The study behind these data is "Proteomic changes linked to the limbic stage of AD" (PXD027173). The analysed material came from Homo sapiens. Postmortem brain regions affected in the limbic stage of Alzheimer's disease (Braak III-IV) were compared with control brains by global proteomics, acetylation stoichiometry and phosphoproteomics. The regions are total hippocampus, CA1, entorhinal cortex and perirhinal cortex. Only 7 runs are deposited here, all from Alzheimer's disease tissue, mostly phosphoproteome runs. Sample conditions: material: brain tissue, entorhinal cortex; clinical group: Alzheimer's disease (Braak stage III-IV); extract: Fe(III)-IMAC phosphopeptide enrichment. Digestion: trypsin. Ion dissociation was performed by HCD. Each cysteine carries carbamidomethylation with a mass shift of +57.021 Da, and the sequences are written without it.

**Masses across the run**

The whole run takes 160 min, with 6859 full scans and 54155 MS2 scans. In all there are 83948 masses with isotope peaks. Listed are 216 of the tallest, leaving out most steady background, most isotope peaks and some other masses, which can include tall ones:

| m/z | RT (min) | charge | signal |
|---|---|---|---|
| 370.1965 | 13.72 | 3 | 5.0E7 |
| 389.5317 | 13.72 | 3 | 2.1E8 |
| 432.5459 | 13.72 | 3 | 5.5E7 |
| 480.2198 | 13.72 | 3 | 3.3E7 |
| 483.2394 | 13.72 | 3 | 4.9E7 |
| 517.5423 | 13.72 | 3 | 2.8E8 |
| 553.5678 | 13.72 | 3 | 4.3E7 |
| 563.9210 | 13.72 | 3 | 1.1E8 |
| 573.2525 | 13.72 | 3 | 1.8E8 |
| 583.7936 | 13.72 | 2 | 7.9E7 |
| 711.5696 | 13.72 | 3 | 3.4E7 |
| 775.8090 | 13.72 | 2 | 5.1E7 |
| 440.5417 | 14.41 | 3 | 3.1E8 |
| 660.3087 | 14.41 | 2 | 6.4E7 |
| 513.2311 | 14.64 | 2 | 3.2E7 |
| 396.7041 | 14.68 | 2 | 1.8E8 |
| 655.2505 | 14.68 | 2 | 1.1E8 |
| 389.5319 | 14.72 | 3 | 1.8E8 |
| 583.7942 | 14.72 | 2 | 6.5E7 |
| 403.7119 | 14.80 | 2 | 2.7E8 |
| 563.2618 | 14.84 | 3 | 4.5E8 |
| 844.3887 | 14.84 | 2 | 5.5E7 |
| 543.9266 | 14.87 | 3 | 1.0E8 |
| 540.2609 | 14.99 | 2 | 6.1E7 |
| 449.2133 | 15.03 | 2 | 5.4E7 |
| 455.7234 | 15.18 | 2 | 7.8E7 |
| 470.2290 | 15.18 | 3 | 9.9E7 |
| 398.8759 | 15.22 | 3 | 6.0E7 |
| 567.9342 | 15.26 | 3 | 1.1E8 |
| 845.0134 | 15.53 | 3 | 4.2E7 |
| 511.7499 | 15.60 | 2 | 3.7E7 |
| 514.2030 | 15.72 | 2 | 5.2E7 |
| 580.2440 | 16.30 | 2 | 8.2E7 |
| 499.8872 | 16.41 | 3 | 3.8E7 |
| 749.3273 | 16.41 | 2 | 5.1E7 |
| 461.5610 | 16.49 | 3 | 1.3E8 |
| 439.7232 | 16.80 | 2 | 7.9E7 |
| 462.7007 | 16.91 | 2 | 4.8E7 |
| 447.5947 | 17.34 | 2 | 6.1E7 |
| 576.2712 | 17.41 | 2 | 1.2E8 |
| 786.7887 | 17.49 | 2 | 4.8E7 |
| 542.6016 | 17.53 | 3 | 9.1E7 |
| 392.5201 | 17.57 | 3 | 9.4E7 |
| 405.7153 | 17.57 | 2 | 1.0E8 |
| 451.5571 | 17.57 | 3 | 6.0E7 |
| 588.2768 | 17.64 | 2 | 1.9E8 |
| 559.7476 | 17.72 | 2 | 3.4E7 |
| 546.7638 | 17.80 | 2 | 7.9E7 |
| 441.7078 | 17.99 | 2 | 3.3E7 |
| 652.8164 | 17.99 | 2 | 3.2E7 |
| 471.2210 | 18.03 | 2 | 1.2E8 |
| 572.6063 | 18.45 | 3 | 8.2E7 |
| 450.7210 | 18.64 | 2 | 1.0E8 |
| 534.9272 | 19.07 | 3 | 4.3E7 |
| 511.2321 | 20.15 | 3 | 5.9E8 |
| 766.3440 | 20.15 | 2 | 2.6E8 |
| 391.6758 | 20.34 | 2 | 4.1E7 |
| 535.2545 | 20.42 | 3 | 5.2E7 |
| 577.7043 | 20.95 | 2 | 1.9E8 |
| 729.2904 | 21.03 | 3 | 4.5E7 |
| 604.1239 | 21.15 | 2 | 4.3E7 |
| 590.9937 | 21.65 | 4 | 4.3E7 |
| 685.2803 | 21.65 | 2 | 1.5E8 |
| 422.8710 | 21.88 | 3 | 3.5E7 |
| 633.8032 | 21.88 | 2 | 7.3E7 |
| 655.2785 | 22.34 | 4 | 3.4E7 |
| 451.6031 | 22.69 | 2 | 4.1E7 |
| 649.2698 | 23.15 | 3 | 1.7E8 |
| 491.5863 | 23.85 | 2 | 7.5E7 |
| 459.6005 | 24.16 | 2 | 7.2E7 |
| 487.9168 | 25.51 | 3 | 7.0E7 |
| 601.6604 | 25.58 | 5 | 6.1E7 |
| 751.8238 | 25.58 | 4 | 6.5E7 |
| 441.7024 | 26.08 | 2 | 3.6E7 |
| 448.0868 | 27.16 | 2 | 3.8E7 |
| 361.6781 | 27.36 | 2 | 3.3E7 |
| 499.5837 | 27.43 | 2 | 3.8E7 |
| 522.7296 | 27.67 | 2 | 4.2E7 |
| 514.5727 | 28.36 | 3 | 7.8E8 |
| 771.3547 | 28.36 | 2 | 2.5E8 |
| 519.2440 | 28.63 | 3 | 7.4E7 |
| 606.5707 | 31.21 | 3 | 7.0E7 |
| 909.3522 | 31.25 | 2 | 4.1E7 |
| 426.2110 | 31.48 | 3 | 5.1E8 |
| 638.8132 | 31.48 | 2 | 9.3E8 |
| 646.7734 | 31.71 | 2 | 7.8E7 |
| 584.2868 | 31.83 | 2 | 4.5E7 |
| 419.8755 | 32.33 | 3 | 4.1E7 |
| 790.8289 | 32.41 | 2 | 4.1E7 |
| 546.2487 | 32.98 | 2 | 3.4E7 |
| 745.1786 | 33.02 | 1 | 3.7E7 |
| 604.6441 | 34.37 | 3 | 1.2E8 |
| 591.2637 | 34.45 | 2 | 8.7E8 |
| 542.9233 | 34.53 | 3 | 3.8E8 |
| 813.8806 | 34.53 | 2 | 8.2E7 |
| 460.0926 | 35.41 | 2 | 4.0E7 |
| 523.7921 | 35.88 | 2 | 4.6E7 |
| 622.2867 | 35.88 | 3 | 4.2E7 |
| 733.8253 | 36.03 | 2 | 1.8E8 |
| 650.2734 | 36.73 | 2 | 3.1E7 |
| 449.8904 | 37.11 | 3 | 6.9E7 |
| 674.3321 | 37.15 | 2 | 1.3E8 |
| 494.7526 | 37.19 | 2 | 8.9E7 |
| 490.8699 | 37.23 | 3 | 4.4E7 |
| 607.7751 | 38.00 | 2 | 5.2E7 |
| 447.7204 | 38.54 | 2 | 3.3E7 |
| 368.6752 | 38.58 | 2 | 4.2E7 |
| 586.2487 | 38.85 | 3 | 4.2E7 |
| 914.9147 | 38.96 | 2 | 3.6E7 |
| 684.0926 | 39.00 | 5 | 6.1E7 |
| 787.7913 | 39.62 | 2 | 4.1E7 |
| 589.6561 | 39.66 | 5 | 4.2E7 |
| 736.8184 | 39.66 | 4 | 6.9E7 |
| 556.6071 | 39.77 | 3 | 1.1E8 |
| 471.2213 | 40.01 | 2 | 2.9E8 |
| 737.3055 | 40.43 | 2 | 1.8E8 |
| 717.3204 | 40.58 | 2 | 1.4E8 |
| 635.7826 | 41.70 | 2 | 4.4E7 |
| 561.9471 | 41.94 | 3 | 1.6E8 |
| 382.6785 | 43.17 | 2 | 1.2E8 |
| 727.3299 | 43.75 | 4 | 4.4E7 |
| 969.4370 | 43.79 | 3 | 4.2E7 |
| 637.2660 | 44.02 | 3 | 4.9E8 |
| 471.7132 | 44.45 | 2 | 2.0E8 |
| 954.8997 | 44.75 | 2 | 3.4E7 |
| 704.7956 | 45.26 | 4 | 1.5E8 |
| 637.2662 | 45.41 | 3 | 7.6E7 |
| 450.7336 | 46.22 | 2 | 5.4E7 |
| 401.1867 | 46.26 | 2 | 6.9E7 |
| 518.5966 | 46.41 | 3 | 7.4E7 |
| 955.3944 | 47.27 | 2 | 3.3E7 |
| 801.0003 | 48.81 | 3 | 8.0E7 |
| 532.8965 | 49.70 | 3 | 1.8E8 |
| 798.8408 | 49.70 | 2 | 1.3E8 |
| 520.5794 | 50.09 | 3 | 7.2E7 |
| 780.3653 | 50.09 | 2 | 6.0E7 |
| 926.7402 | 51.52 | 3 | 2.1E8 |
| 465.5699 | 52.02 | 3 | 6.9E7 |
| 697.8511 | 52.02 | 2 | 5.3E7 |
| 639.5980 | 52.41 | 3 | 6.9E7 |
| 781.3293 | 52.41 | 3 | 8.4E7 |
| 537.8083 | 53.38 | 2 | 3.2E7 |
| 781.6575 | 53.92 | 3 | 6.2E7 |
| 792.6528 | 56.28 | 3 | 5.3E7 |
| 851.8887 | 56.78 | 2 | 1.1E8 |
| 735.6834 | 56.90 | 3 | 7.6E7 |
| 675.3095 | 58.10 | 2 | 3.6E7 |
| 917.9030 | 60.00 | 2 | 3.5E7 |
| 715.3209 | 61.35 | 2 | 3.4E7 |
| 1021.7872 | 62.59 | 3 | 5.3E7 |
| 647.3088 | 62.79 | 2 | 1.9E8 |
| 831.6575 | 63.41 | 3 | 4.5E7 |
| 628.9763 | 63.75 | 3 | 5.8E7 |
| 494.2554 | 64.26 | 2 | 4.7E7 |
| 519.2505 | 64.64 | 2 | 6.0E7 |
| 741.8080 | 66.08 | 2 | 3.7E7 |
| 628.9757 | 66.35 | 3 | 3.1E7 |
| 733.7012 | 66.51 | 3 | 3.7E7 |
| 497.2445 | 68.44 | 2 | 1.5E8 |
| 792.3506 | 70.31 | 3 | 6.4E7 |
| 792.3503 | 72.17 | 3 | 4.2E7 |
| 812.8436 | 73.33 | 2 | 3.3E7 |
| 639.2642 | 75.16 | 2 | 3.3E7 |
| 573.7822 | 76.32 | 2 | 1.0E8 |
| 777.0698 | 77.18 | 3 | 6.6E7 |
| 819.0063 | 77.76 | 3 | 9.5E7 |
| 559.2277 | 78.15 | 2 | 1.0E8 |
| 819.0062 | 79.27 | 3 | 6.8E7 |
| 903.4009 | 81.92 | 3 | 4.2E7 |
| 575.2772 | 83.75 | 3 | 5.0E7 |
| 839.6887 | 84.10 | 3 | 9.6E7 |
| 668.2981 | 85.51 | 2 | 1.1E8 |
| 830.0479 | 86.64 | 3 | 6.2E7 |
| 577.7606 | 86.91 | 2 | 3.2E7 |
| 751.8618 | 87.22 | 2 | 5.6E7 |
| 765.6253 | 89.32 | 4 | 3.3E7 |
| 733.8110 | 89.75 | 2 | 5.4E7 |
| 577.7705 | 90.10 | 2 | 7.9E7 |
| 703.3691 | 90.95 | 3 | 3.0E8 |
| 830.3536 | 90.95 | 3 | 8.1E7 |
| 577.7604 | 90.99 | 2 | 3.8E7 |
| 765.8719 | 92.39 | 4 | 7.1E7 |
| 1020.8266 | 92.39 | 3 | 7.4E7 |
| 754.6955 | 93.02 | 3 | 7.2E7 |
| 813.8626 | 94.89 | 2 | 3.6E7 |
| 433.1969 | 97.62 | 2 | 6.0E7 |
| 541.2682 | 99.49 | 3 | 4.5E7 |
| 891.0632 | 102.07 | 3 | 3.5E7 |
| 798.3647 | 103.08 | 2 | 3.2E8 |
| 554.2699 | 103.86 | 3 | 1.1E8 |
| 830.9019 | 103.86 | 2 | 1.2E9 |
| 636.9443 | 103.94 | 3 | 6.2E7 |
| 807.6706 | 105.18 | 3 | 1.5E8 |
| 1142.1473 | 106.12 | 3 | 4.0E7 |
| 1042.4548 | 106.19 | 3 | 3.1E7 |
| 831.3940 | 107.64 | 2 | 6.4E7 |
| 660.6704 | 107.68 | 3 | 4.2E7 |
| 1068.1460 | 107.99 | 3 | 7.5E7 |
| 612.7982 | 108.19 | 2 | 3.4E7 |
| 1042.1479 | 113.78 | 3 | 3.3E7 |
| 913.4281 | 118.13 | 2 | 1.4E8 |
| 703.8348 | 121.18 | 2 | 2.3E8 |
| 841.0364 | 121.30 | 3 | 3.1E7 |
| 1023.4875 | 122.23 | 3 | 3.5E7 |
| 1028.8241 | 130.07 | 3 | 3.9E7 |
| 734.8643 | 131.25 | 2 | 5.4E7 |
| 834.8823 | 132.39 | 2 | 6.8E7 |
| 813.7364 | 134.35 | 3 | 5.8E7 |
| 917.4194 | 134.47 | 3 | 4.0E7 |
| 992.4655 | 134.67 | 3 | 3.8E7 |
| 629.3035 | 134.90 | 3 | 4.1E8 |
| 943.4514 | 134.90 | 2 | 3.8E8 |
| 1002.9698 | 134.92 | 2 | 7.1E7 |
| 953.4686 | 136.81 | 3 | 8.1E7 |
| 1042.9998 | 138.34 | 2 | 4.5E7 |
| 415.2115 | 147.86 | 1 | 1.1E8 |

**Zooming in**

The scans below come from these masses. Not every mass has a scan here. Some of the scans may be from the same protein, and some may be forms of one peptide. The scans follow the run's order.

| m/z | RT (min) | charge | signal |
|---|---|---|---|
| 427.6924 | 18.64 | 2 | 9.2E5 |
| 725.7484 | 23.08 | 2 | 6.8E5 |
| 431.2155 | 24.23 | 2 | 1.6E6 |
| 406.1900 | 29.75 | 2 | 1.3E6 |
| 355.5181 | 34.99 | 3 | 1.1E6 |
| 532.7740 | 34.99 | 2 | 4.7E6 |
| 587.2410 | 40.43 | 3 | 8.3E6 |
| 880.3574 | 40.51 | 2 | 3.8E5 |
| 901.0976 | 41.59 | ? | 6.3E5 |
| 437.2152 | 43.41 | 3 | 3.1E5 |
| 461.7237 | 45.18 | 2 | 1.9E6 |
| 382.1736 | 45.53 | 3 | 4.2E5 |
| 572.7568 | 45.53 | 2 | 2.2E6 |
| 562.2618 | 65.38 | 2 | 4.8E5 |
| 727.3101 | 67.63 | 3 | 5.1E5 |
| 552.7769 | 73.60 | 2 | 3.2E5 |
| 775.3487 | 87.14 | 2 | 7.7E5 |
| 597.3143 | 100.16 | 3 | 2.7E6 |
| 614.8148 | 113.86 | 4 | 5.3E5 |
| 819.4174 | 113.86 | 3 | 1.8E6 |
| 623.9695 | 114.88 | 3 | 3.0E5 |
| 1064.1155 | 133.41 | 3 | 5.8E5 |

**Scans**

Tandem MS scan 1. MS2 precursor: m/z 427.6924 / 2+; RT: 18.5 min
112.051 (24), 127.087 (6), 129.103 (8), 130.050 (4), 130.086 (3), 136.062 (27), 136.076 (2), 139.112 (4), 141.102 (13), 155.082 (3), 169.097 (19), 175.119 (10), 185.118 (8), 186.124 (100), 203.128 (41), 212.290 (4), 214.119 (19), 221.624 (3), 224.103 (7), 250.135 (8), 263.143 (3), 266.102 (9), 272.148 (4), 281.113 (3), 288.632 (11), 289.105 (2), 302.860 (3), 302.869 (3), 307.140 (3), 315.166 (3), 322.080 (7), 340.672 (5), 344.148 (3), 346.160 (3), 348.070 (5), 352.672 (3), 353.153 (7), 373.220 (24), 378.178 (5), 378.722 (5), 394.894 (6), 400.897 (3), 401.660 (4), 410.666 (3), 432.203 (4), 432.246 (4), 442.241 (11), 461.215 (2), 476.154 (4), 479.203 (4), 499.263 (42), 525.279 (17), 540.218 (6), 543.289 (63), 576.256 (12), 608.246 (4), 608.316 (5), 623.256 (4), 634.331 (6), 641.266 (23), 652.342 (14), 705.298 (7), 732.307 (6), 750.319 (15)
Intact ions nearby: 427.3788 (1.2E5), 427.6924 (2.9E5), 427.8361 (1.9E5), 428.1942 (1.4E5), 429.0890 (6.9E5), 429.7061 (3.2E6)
Annotated peaks: 175.119 is y1, 373.220 is y3, 540.218 is y4, 641.266 is y5, 214.119 is b2, 315.166 is b3, 442.241 is y4-H3PO4, 221.624 is y4-H3PO4(2+), 543.289 is y5-H3PO4, 623.256 is y5-H2O, 272.148 is y5-H3PO4(2+), 186.124 is a2
Leading candidate: NVTS[Phospho]PTR - firm, 98%

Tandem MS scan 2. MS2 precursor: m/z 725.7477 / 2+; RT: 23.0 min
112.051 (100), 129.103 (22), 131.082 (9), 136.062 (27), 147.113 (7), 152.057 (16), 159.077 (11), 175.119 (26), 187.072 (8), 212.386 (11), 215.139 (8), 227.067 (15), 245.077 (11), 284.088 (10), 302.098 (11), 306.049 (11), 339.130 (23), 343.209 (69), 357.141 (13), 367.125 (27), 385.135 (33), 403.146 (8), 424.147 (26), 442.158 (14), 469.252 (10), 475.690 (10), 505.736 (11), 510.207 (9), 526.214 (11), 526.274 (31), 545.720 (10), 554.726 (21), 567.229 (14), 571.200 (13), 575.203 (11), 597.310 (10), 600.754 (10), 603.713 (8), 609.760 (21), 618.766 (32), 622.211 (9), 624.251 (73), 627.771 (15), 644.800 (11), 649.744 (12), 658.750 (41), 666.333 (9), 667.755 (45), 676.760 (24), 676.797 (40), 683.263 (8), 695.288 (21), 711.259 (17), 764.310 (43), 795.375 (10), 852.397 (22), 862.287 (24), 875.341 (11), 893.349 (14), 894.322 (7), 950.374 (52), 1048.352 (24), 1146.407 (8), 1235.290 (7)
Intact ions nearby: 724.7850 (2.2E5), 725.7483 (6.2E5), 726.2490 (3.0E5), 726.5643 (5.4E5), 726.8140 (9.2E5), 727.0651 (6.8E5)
Annotated peaks: 175.119 is y1, 343.209 is y3, 510.207 is y4, 567.229 is y5, 624.251 is y6, 695.288 is y7, 862.287 is y8, 1048.352 is y10, 575.203 is y11(2+), 603.713 is y12(2+), 245.077 is b2, 302.098 is b3, 403.146 is b4, 469.252 is y5-H3PO4, 526.274 is y6-H3PO4, 597.310 is y7-H3PO4, 764.310 is y8-H3PO4, 893.349 is y9-H3PO4, 950.374 is y10-H3PO4, 475.690 is y10-H3PO4(2+), 526.214 is y11-H3PO4(2+), 554.726 is y12-H3PO4(2+), 227.067 is b2-H2O, 284.088 is b3-H2O, 385.135 is b4-H2O, 442.158 is b5-H2O, 571.200 is b6-H2O, 676.760 is precursor-H3PO4(2+), 131.082 is int(GT-CO), 159.077 is int(GT), 187.072 is int(GE)
Leading candidate: EDGTGES[Phospho]AGGS[Phospho]PAR - firm, 99%

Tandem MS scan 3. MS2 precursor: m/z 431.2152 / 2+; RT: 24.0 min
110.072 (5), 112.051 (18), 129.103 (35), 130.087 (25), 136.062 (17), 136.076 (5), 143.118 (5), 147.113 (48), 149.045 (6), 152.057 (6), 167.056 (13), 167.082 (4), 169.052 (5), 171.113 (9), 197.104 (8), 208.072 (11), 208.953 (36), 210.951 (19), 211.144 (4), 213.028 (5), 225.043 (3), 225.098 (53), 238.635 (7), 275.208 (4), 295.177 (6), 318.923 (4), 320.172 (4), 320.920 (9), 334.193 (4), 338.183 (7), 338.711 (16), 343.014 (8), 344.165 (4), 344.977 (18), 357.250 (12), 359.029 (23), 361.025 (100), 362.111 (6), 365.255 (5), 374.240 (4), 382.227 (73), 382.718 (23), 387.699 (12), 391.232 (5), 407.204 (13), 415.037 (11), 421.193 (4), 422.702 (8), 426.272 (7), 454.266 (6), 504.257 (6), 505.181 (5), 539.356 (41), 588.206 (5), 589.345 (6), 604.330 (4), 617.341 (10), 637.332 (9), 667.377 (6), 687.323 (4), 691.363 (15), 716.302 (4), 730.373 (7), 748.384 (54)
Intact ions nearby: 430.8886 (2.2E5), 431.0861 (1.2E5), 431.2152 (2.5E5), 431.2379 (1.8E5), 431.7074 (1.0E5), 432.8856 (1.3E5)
Annotated peaks: 147.113 is y1, 357.250 is y3, 637.332 is y5, 387.699 is y6(2+), 225.098 is b2, 338.183 is b3, 505.181 is b4, 129.103 is y1-H2O, 130.087 is y1-NH3, 426.272 is y4-H3PO4, 539.356 is y5-H3PO4, 338.711 is y6-H3PO4(2+), 320.172 is b3-H2O, 407.204 is b4-H3PO4, 504.257 is b5-H3PO4, 617.341 is b6-H3PO4, 197.104 is a2, 382.227 is precursor-H3PO4(2+), 422.702 is precursor-NH3(2+), 110.072 is imm(H)
Leading candidate: SHIS[Phospho]PLK - firm, 98%

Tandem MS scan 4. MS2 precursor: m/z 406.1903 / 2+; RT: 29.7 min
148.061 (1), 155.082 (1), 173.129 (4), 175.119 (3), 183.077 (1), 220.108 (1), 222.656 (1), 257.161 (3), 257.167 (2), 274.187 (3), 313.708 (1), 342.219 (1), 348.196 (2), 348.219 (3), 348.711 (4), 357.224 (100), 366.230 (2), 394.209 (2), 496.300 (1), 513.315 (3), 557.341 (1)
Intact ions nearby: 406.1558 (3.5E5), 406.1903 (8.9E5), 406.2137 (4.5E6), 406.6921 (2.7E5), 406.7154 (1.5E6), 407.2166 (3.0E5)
Annotated peaks: 175.119 is y1, 274.187 is y2, 257.161 is y2-NH3, 513.315 is y5-H3PO4, 183.077 is b2-H2O
Leading candidate: EAGS[Phospho]IVR - good, 90%

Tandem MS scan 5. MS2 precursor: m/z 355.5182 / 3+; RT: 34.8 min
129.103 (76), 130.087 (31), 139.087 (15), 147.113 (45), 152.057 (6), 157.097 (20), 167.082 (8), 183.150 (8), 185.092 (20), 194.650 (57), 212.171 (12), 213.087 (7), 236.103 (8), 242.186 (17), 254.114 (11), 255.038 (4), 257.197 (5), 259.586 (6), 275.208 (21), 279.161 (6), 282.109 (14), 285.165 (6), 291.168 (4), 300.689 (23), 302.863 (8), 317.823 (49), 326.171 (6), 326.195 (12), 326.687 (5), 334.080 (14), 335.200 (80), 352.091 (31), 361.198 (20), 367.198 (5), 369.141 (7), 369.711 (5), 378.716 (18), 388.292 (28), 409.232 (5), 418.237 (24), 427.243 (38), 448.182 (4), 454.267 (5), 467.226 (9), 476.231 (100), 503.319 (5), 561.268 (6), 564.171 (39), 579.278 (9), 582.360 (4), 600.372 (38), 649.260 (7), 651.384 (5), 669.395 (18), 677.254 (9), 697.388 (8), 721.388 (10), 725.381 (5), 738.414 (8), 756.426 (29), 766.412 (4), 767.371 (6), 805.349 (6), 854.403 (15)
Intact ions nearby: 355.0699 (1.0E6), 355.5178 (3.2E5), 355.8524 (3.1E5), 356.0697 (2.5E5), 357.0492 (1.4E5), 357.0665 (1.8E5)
Annotated peaks: 147.113 is y1, 275.208 is y2, 388.292 is y3, 194.650 is y3(2+), 503.319 is y4, 600.372 is y5, 300.689 is y5(2+), 767.371 is y6, 854.403 is y7, 476.231 is y8(2+), 317.823 is y8(3+), 677.254 is b6, 129.103 is y1-H2O, 130.087 is y1-NH3, 257.197 is y2-H2O, 582.360 is y5-H2O, 669.395 is y6-H3PO4, 335.200 is y6-H3PO4(2+), 756.426 is y7-H3PO4, 378.716 is y7-H3PO4(2+), 427.243 is y8-H3PO4(2+), 467.226 is y8-H2O(2+), 367.198 is b4-H3PO4, 579.278 is b6-H3PO4, 183.150 is a2, 649.260 is a6, 157.097 is int(PS-CO), 167.082 is int(PS-H2O), 185.092 is int(PS), 213.087 is int(PD), 242.186 is int(LK), 255.038 is int(SS[Phospho]), 326.171 is int(PDL), 334.080 is int(PSS[Phospho]-H2O), 352.091 is int(PSS[Phospho]), 454.267 is int(PDLK), 564.171 is int(PSS[Phospho]PD)
Leading candidate: IPSS[Phospho]PDLKK - firm, 99%

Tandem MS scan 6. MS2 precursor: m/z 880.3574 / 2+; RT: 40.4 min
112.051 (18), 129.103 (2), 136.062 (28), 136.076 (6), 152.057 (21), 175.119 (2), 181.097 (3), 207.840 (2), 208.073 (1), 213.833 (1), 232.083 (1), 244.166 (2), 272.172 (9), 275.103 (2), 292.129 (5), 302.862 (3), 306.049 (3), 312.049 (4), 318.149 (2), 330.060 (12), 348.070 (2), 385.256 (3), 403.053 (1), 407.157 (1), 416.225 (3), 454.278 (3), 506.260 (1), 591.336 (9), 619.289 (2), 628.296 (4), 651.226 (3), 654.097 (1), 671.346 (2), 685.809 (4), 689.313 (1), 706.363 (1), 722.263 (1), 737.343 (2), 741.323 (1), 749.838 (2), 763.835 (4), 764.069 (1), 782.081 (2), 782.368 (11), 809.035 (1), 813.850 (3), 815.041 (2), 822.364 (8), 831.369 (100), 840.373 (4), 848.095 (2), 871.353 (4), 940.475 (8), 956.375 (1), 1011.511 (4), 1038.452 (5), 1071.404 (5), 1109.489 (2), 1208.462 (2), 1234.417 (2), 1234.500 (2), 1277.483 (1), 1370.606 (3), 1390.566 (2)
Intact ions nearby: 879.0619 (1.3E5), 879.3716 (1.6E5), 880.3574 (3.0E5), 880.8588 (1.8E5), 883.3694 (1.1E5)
Annotated peaks: 175.119 is y1, 272.172 is y2, 385.256 is y3, 689.313 is y5, 1038.452 is y8, 1109.489 is y9, 292.129 is b2, 407.157 is b3, 651.226 is b5, 722.263 is b6, 956.375 is b8, 1071.404 is b9, 1208.462 is b10, 454.278 is y4-H3PO4, 591.336 is y5-H3PO4, 706.363 is y6-H3PO4, 940.475 is y8-H3PO4, 1011.511 is y9-H3PO4, 506.260 is y9-H3PO4(2+), 628.296 is y11-H3PO4(2+), 1370.606 is y12-H3PO4, 685.809 is y12-H3PO4(2+), 749.838 is y13-H3PO4(2+), 275.103 is b2-NH3, 1277.483 is b11-H3PO4, 1390.566 is b12-H3PO4, 831.369 is precursor-H3PO4(2+), 871.353 is precursor-H2O(2+), 136.076 is imm(Y)
Leading candidate: YQDEDAPHDHS[Phospho]LPR - firm, 99%

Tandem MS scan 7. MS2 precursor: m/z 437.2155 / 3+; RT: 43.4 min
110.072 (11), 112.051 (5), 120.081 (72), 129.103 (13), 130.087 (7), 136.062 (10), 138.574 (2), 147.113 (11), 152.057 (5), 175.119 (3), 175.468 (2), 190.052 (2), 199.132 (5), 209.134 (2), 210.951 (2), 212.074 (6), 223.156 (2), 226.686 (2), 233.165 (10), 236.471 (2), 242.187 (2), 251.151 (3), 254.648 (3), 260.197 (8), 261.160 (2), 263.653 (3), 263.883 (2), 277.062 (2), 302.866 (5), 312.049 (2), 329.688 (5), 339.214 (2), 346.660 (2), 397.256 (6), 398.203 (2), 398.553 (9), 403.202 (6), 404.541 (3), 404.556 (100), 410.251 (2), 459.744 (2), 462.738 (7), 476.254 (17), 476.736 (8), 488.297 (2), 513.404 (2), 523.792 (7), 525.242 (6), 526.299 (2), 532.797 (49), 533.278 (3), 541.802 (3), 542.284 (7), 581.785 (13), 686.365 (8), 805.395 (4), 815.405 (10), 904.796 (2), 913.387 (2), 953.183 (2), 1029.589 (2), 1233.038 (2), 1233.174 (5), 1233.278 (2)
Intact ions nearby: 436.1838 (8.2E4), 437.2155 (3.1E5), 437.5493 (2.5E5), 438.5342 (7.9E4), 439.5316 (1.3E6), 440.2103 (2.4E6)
Annotated peaks: 147.113 is y1, 260.197 is y2, 397.256 is y3, 199.132 is y3(2+), 526.299 is y4, 263.653 is y4(2+), 525.242 is y8(2+), 581.785 is y9(2+), 261.160 is b2, 209.134 is b3(2+), 488.297 is b4, 913.387 is b7, 129.103 is y1-H2O, 130.087 is y1-NH3, 242.187 is y2-H2O, 254.648 is y4-H2O(2+), 398.203 is y7-H3PO4(2+), 476.254 is y8-H3PO4(2+), 532.797 is y9-H3PO4(2+), 686.365 is b6-H3PO4, 815.405 is b7-H3PO4, 476.736 is b8-H3PO4(2+), 533.278 is b9-H3PO4(2+), 233.165 is a2, 404.556 is precursor-H3PO4(3+), 223.156 is int(HL-CO), 251.151 is int(HL), 110.072 is imm(H), 120.081 is imm(F)
Leading candidate: FLRAS[Phospho]EEHLK - firm, 99%

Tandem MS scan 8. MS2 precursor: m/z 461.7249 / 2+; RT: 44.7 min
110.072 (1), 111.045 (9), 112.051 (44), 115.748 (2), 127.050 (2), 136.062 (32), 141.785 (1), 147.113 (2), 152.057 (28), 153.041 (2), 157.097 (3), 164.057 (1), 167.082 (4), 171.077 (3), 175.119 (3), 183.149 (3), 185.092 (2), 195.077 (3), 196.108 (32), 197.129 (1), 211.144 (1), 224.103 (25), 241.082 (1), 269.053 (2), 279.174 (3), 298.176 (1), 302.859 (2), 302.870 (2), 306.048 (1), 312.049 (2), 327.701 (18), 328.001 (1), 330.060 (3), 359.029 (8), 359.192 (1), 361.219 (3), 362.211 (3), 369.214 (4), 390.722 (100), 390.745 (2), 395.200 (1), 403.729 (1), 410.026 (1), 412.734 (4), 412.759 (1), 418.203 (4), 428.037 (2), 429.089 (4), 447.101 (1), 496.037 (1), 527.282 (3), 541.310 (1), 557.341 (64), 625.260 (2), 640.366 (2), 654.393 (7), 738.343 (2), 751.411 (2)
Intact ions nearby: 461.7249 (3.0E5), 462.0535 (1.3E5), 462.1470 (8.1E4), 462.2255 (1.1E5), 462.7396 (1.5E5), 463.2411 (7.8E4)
Annotated peaks: 175.119 is y1, 361.219 is y3, 557.341 is y5, 279.174 is y5(2+), 654.393 is y6, 327.701 is y6(2+), 269.053 is b2, 362.211 is y7-H3PO4(2+), 171.077 is b2-H3PO4, 412.734 is precursor-H3PO4(2+)
Leading candidate: TS[Phospho]PPVSVR - good, 90%

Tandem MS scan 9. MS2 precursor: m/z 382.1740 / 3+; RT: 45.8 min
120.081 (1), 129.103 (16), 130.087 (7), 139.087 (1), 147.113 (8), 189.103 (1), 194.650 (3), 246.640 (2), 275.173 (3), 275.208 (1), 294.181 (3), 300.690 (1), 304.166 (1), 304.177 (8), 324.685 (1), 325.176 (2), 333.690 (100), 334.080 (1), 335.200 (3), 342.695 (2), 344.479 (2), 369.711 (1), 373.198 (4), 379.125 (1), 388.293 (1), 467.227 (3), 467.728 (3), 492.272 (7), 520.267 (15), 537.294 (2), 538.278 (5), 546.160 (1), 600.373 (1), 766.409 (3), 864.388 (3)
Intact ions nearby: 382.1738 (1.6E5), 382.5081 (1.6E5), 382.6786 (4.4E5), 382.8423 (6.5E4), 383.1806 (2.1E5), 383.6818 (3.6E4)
Against scan 5, the neutral mass is about 79.97 Da heavier. Shared peaks include scan 5's y1, y2, y3, y3(2+), y5 and y5(2+). Moved by the same mass, divided by the ion's charge: scan 5's y8(3+) to 344.479.
Annotated peaks: 147.113 is y1, 275.208 is y2, 388.293 is y3, 194.650 is y3(2+), 600.373 is y5, 300.690 is y5(2+), 344.479 is y8(3+), 129.103 is y1-H2O, 130.087 is y1-NH3, 335.200 is y6-H3PO4(2+), 467.227 is y8-H3PO4(2+)
Leading candidate: IPS[Phospho]S[Phospho]PDLKK - good, 90%

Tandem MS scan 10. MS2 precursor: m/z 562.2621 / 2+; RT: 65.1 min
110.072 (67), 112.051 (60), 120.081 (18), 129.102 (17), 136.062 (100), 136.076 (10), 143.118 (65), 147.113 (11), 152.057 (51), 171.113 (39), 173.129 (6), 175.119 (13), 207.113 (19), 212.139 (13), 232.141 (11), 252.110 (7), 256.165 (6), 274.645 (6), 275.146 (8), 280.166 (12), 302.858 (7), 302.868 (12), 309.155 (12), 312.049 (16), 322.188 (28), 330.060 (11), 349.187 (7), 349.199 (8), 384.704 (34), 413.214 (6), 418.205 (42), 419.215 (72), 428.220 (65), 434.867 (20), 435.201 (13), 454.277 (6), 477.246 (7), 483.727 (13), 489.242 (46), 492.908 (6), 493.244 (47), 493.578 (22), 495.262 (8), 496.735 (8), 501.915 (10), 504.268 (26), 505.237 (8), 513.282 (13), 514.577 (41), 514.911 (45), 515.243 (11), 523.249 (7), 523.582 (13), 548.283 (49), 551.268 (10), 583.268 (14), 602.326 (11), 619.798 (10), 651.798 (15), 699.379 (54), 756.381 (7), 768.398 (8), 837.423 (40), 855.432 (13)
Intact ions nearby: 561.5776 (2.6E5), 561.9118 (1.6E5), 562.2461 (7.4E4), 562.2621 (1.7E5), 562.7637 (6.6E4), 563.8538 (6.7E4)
Annotated peaks: 175.119 is y1, 232.141 is y2, 418.205 is y4, 489.242 is y5, 602.326 is y6, 699.379 is y7, 171.113 is b2, 768.398 is y8-H3PO4, 384.704 is y8-H3PO4(2+), 855.432 is y9-H3PO4, 428.220 is y9-H3PO4(2+), 143.118 is a2
Leading candidate: GLSS[Phospho]PLAGEGR - firm, 98%

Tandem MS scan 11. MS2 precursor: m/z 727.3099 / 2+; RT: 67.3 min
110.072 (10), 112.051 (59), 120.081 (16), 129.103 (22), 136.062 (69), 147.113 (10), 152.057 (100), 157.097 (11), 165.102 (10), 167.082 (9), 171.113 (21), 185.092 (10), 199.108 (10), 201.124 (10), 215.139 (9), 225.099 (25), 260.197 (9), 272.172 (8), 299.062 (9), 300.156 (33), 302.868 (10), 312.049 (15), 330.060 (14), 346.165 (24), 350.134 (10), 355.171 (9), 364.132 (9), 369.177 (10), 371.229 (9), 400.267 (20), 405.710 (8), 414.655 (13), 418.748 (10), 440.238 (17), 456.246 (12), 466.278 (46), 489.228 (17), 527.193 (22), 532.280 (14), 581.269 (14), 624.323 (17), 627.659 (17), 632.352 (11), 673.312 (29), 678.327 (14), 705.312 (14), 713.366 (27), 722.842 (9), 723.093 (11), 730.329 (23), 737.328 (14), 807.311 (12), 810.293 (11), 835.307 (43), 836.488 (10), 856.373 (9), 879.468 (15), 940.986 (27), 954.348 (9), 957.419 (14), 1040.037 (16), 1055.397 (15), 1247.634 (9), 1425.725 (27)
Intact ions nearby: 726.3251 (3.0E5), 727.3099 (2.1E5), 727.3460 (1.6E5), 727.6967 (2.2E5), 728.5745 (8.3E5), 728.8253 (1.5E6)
Annotated peaks: 272.172 is y2, 466.278 is y4, 730.329 is y6, 954.348 is y8, 1055.397 is y9, 171.113 is b2, 300.156 is b3, 632.352 is y6-H3PO4, 856.373 is y8-H3PO4, 957.419 is y9-H3PO4, 678.327 is precursor-H3PO4(2+)
Leading candidate: LGEVTGS[Phospho]PS[Phospho]PPPR - firm, 99%

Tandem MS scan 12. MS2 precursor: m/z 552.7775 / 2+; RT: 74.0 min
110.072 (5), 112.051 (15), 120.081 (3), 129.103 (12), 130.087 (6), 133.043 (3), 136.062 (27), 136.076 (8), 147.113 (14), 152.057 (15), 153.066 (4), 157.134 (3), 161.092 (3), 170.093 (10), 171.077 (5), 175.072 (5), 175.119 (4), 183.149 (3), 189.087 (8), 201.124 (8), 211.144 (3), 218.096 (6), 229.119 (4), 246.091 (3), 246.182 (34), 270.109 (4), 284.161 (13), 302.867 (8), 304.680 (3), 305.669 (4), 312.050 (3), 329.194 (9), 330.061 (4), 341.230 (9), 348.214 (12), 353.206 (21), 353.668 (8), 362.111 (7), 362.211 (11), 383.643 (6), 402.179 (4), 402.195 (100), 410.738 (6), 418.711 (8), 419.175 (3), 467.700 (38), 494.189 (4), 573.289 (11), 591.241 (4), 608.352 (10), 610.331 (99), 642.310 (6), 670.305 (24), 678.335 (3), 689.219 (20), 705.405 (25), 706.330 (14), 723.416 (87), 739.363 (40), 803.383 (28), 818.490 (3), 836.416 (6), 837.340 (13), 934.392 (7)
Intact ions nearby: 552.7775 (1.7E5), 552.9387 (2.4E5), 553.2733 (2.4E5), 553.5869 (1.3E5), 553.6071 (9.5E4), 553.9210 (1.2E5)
Annotated peaks: 175.119 is y1, 329.194 is y3, 706.330 is y6, 353.668 is y6(2+), 803.383 is y7, 402.195 is y7(2+), 189.087 is b2, 608.352 is y6-H3PO4, 304.680 is y6-H3PO4(2+), 705.405 is y7-H3PO4, 353.206 is y7-H3PO4(2+), 818.490 is y8-H3PO4, 171.077 is b2-H2O, 284.161 is b3-H2O, 161.092 is a2
Leading candidate: TSLPPIS[Phospho]PGR - firm, 99%

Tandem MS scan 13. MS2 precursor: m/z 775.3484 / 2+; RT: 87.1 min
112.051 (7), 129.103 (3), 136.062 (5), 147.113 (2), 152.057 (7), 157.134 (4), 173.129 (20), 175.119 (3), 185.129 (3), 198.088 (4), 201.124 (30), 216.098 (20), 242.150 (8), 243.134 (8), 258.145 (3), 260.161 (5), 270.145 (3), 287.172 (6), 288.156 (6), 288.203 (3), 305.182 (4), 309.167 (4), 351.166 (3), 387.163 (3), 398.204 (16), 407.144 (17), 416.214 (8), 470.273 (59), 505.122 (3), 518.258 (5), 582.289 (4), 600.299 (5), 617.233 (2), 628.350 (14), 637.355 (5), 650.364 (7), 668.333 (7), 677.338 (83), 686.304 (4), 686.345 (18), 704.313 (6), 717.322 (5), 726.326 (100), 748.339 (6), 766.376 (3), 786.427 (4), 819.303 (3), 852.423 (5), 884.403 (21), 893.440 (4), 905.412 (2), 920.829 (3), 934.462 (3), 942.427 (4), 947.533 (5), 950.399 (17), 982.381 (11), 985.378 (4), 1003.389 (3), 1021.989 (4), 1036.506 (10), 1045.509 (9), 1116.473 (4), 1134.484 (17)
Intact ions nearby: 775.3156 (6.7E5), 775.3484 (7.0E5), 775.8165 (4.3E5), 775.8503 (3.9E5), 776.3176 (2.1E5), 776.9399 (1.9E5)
Annotated peaks: 260.161 is y2, 518.258 is y6, 686.345 is y8, 950.399 is y10, 1134.484 is y12, 201.124 is b2, 288.156 is b3, 416.214 is b4, 600.299 is b6, 242.150 is y2-H2O, 243.134 is y2-NH3, 668.333 is y8-H2O, 852.423 is y10-H3PO4, 1036.506 is y12-H3PO4, 1116.473 is y12-H2O, 270.145 is b3-H2O, 398.204 is b4-H2O, 582.289 is b6-H2O, 766.376 is b8-H3PO4, 934.462 is b10-H3PO4, 173.129 is a2, 617.233 is int(PSPS[Phospho]PA)
Leading candidate: SLSQPSPS[Phospho]PAGGGSQL - good, 90%

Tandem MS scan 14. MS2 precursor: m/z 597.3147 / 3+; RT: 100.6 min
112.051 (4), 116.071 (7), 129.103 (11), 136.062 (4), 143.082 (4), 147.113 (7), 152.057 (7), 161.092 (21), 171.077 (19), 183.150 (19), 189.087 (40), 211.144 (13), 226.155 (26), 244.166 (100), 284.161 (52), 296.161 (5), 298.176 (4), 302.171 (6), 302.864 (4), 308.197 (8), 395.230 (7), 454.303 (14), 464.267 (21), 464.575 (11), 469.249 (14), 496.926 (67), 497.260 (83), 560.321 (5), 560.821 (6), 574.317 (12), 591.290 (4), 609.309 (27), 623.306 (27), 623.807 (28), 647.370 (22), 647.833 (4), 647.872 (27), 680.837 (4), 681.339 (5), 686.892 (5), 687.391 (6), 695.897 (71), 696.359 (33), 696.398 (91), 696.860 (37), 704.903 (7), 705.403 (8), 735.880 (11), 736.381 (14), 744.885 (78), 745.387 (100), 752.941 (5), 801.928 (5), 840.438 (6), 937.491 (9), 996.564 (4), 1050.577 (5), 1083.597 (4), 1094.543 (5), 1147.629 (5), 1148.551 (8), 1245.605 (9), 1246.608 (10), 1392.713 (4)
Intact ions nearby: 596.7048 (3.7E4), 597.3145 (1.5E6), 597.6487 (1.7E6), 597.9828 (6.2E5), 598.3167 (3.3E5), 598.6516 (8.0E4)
Against scan 12, the neutral mass is about 685.38 Da heavier. Shared peaks include that scan's b2. Moved by the same mass, divided by the ion's charge: that scan's y6(2+) to 696.359 (y12(2+) here), y7(2+) to 744.885 (y13(2+) here).
Annotated peaks: 147.113 is y1, 244.166 is y2, 454.303 is y4, 1094.543 is y9, 591.290 is y10(2+), 647.833 is y11(2+), 696.359 is y12(2+), 744.885 is y13(2+), 496.926 is y13(3+), 189.087 is b2, 302.171 is b3, 696.398 is b7, 129.103 is y1-H2O, 226.155 is y2-H2O, 996.564 is y9-H3PO4, 1083.597 is y10-H3PO4, 647.370 is y12-H3PO4(2+), 695.897 is y13-H3PO4(2+), 735.880 is y13-H2O(2+), 171.077 is b2-H2O, 284.161 is b3-H2O, 161.092 is a2, 183.150 is int(LP-CO), 211.144 is int(LP), 298.176 is int(SLP), 308.197 is int(LPP), 395.230 is int(SLPP), 497.260 is y13(3+) 13C, 647.872 is y12-H3PO4(2+) 13C, 696.860 is y12(2+) 13C, 736.381 is y13-H2O(2+) 13C, 745.387 is y13(2+) 13C
Leading candidate: TSLPPISPGRYS[Phospho]PIPK - good, 95%; else TSLPPIS[Phospho]PGRYSPIPK - speculative, 5%
Localization is not certain.

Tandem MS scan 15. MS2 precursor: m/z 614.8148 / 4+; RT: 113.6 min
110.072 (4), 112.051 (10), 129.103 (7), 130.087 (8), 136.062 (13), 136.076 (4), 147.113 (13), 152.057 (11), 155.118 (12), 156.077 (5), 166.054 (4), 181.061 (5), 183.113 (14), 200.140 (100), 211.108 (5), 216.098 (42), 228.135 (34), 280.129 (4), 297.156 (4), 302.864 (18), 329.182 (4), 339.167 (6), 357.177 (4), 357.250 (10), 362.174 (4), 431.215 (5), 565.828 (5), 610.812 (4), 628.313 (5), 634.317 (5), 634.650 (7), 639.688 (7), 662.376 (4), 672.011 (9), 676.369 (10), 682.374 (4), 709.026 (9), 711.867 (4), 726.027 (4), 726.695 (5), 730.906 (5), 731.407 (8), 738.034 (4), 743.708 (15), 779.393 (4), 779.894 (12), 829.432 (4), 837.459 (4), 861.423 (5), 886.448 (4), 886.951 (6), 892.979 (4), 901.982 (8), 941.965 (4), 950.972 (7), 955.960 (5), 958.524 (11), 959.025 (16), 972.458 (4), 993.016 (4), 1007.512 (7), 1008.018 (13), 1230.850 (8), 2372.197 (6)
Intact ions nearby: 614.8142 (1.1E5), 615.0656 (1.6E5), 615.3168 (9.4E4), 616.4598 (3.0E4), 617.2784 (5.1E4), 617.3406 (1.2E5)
Annotated peaks: 147.113 is y1, 357.250 is y3, 861.423 is y7, 431.215 is y7(2+), 779.894 is y13(2+), 829.432 is y14(2+), 886.448 is y15(2+), 950.972 is y16(2+), 634.317 is y16(3+), 1007.512 is y17(2+), 672.011 is y17(3+), 743.708 is y19(3+), 228.135 is b2, 628.313 is b11(2+), 129.103 is y1-H2O, 130.087 is y1-NH3, 972.458 is y8-NH3, 662.376 is y12-H3PO4(2+), 730.906 is y13-H3PO4(2+), 837.459 is y15-H3PO4(2+), 901.982 is y16-H3PO4(2+), 941.965 is y16-H2O(2+), 958.524 is y17-H3PO4(2+), 211.108 is b2-NH3, 297.156 is b3-H2O, 200.140 is a2, 216.098 is int(SQ), 329.182 is int(LSQ), 339.167 is int(IEN-H2O), 357.177 is int(IEN), 110.072 is imm(H), 136.076 is imm(Y), 634.650 is y16(3+) 13C, 731.407 is y13-H3PO4(2+) 13C, 886.951 is y15(2+) 13C, 959.025 is y17-H3PO4(2+) 13C, 1008.018 is y17(2+) 13C
Leading candidate: NLSQIENVHGYVLQSHIS[Phospho]PLK - good, 90%; else NLSQIENVHGYVLQS[Phospho]HISPLK - speculative, 5%
Localization is not certain.

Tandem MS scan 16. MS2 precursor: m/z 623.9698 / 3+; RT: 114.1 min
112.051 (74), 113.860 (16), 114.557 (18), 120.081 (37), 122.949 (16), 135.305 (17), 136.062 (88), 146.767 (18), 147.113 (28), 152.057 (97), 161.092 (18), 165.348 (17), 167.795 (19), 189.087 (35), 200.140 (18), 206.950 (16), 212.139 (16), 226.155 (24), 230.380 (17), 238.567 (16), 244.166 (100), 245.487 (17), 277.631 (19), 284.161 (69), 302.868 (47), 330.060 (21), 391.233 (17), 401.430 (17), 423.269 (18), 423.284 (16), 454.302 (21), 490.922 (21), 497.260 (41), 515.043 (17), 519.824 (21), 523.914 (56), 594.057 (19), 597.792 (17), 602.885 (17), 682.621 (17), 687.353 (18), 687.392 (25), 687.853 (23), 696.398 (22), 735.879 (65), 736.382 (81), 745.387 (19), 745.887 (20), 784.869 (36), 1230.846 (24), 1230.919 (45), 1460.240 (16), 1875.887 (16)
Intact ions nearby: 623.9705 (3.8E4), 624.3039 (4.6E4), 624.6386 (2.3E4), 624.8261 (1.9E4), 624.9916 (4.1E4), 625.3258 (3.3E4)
Relative to scan 14, this peptide measures about 79.97 Da heavier. Shared peaks include that scan's b2, y1, y2 and y4. Moved by the same mass, divided by the ion's charge: scan 14's y13(2+) to 784.869.
Annotated peaks: 147.113 is y1, 244.166 is y2, 454.302 is y4, 784.869 is y13(2+), 189.087 is b2, 226.155 is y2-H2O, 687.353 is y12-H3PO4(2+), 735.879 is y13-H3PO4(2+), 284.161 is b3-H2O, 161.092 is a2, 687.853 is y12-H3PO4(2+) 13C, 736.382 is y13-H3PO4(2+) 13C
Leading candidate: TSLPPIS[Phospho]PGRYS[Phospho]PIPK - fair, 75%; else TSLPPISPGRY[Phospho]S[Phospho]PIPK - speculative, 5%; else TSLPPIS[Phospho]PGRY[Phospho]SPIPK - speculative, 5%
Localization is not certain.

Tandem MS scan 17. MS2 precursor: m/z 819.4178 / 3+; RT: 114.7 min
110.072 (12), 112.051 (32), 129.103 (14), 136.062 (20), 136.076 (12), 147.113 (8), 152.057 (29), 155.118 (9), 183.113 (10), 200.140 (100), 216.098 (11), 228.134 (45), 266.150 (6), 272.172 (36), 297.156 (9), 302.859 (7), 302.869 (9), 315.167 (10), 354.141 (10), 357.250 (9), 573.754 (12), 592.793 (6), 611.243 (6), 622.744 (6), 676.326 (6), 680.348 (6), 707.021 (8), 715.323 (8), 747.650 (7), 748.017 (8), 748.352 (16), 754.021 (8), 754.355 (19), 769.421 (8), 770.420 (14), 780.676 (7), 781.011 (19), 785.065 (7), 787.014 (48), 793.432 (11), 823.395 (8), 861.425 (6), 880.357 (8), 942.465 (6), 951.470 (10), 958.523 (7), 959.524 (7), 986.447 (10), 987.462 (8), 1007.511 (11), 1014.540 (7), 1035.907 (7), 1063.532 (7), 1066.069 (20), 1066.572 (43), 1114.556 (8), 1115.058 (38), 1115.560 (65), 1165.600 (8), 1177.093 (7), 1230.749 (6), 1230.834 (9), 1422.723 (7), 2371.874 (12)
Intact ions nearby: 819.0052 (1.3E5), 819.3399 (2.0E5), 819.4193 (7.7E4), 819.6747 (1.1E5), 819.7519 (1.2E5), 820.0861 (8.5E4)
Same neutral mass as scan 15, at another charge. Recurring here: that scan's b2, y1, y3, y7 and y17(2+).
Annotated peaks: 147.113 is y1, 357.250 is y3, 861.425 is y7, 1007.511 is y17(2+), 1115.058 is y19(2+), 228.134 is b2, 315.167 is b3, 129.103 is y1-H2O, 942.465 is y16-NH3(2+), 958.523 is y17-H3PO4(2+), 1066.069 is y19-H3PO4(2+), 297.156 is b3-H2O, 200.140 is a2, 110.072 is imm(H), 136.076 is imm(Y), 1066.572 is y19-H3PO4(2+) 13C, 1115.560 is y19(2+) 13C
Leading candidate: NLSQIENVHGYVLQSHIS[Phospho]PLK - fair, 65%; else NLSQIENVHGYVLQS[Phospho]HISPLK - speculative, 25%
Localization is not certain.

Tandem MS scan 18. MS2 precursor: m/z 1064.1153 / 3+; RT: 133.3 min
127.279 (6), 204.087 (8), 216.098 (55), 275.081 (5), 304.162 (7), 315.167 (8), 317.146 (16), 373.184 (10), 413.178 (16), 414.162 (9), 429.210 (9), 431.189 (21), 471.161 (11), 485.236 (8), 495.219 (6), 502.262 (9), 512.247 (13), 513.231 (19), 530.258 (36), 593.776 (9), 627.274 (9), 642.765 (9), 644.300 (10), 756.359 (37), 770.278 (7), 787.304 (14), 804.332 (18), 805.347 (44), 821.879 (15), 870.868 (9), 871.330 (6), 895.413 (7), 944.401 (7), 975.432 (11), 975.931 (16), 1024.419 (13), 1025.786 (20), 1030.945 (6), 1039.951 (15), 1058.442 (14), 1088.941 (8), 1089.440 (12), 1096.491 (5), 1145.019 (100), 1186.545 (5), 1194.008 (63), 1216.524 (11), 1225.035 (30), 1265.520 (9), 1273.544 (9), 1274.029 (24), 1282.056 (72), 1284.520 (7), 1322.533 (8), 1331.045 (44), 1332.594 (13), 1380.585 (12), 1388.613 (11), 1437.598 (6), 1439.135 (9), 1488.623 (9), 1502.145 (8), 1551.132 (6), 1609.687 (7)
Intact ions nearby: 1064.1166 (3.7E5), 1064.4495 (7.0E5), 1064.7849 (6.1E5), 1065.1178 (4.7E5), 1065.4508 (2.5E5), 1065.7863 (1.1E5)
Annotated peaks: 304.162 is y2, 471.161 is y3, 871.330 is y6, 1284.520 is y10, 642.765 is y10(2+), 1609.687 is y13, 805.347 is y13(2+), 870.868 is y14(2+), 944.401 is y15(2+), 1024.419 is y16(2+), 1088.941 is y17(2+), 1194.008 is y19(2+), 1274.029 is y20(2+), 1331.045 is y21(2+), 1380.585 is y22(2+), 1437.598 is y23(2+), 216.098 is b2, 317.146 is b3, 431.189 is b4, 530.258 is b5, 644.300 is b6, 804.332 is b7, 373.184 is y3-H3PO4, 1186.545 is y10-H3PO4, 593.776 is y10-H3PO4(2+), 756.359 is y13-H3PO4(2+), 821.879 is y14-H3PO4(2+), 895.413 is y15-H3PO4(2+), 975.432 is y16-H3PO4(2+), 1039.951 is y17-H3PO4(2+), 1096.491 is y18-H3PO4(2+), 1145.019 is y19-H3PO4(2+), 1225.035 is y20-H3PO4(2+), 1265.520 is y20-NH3(2+), 1282.056 is y21-H3PO4(2+), 1322.533 is y21-NH3(2+), 1388.613 is y23-H3PO4(2+), 1439.135 is y24-H3PO4(2+), 413.178 is b4-H2O, 414.162 is b4-NH3, 512.247 is b5-H2O, 513.231 is b5-NH3, 627.274 is b6-NH3, 787.304 is b7-NH3, 502.262 is a5, 1058.442 is precursor-NH3(3+), 275.081 is int(NC), 315.167 is int(TNV), 429.210 is int(NTNV), 975.931 is y16-H3PO4(2+) 13C, 1089.440 is y17(2+) 13C
Leading candidate: TNTNVNCPIECFMPLDVQADREDS[Phospho]RE - firm, 99%

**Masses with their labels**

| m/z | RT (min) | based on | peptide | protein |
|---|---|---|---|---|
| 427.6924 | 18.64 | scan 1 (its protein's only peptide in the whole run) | NVTS[Phospho]PTR | BTBD10 (rests on one peptide) |
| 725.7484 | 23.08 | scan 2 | EDGTGES[Phospho]AGGS[Phospho]PAR | SNPH |
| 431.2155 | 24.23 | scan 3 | SHIS[Phospho]PLK | DLG2 (or a close relative) |
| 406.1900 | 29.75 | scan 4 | EAGS[Phospho]IVR | DLG2 (or a close relative) |
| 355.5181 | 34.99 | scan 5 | IPSS[Phospho]PDLKK | KCNA2 |
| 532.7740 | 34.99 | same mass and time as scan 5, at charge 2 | IPSS[Phospho]PDLKK | KCNA2 |
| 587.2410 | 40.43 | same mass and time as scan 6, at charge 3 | YQDEDAPHDHS[Phospho]LPR | DLG2 |
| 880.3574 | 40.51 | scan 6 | YQDEDAPHDHS[Phospho]LPR | DLG2 |
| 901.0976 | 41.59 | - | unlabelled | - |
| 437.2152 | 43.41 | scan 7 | FLRAS[Phospho]EEHLK | NME2 |
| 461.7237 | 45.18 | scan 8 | TS[Phospho]PPVSVR | SNPH |
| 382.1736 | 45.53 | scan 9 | IPS[Phospho]S[Phospho]PDLKK | KCNA2 |
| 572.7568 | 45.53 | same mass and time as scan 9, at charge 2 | IPS[Phospho]S[Phospho]PDLKK | KCNA2 |
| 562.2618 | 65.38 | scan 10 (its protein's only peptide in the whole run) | GLSS[Phospho]PLAGEGR | SLC45A4 (rests on one peptide) |
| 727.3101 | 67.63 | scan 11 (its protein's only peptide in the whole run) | LGEVTGS[Phospho]PS[Phospho]PPPR | SORBS2 (or a close relative) (rests on one peptide) |
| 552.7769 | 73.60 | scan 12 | TSLPPIS[Phospho]PGR | DLG2 |
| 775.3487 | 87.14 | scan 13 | SLSQPSPS[Phospho]PAGGGSQL | SNPH |
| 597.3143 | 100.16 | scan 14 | TSLPPISPGRYS[Phospho]PIPK (site uncertain) | DLG2 |
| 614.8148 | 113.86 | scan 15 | NLSQIENVHGYVLQSHIS[Phospho]PLK (site uncertain) | DLG2 |
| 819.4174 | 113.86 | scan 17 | NLSQIENVHGYVLQSHIS[Phospho]PLK (site uncertain) | DLG2 |
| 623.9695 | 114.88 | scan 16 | TSLPPIS[Phospho]PGRYS[Phospho]PIPK (site uncertain) | DLG2 |
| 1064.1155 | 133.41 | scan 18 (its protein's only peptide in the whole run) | TNTNVNCPIECFMPLDVQADREDS[Phospho]RE | FN1 (rests on one peptide) |

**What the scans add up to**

- Scans 2, 8 and 13: 3 peptides of Syntaphilin (SNPH, O15079). These scans cover residues 19-26, 194-207 and 479-494 of its 494 residues.
- Scans 3, 4, 6, 12, 14, 15, 16 and 17: 6 peptides of Disks large homolog 2 (DLG2, Q15700). These scans cover residues 18-31, 48-68, 172-178 and 317-332 of its 870 residues. 2 of the peptides could also come from a close relative.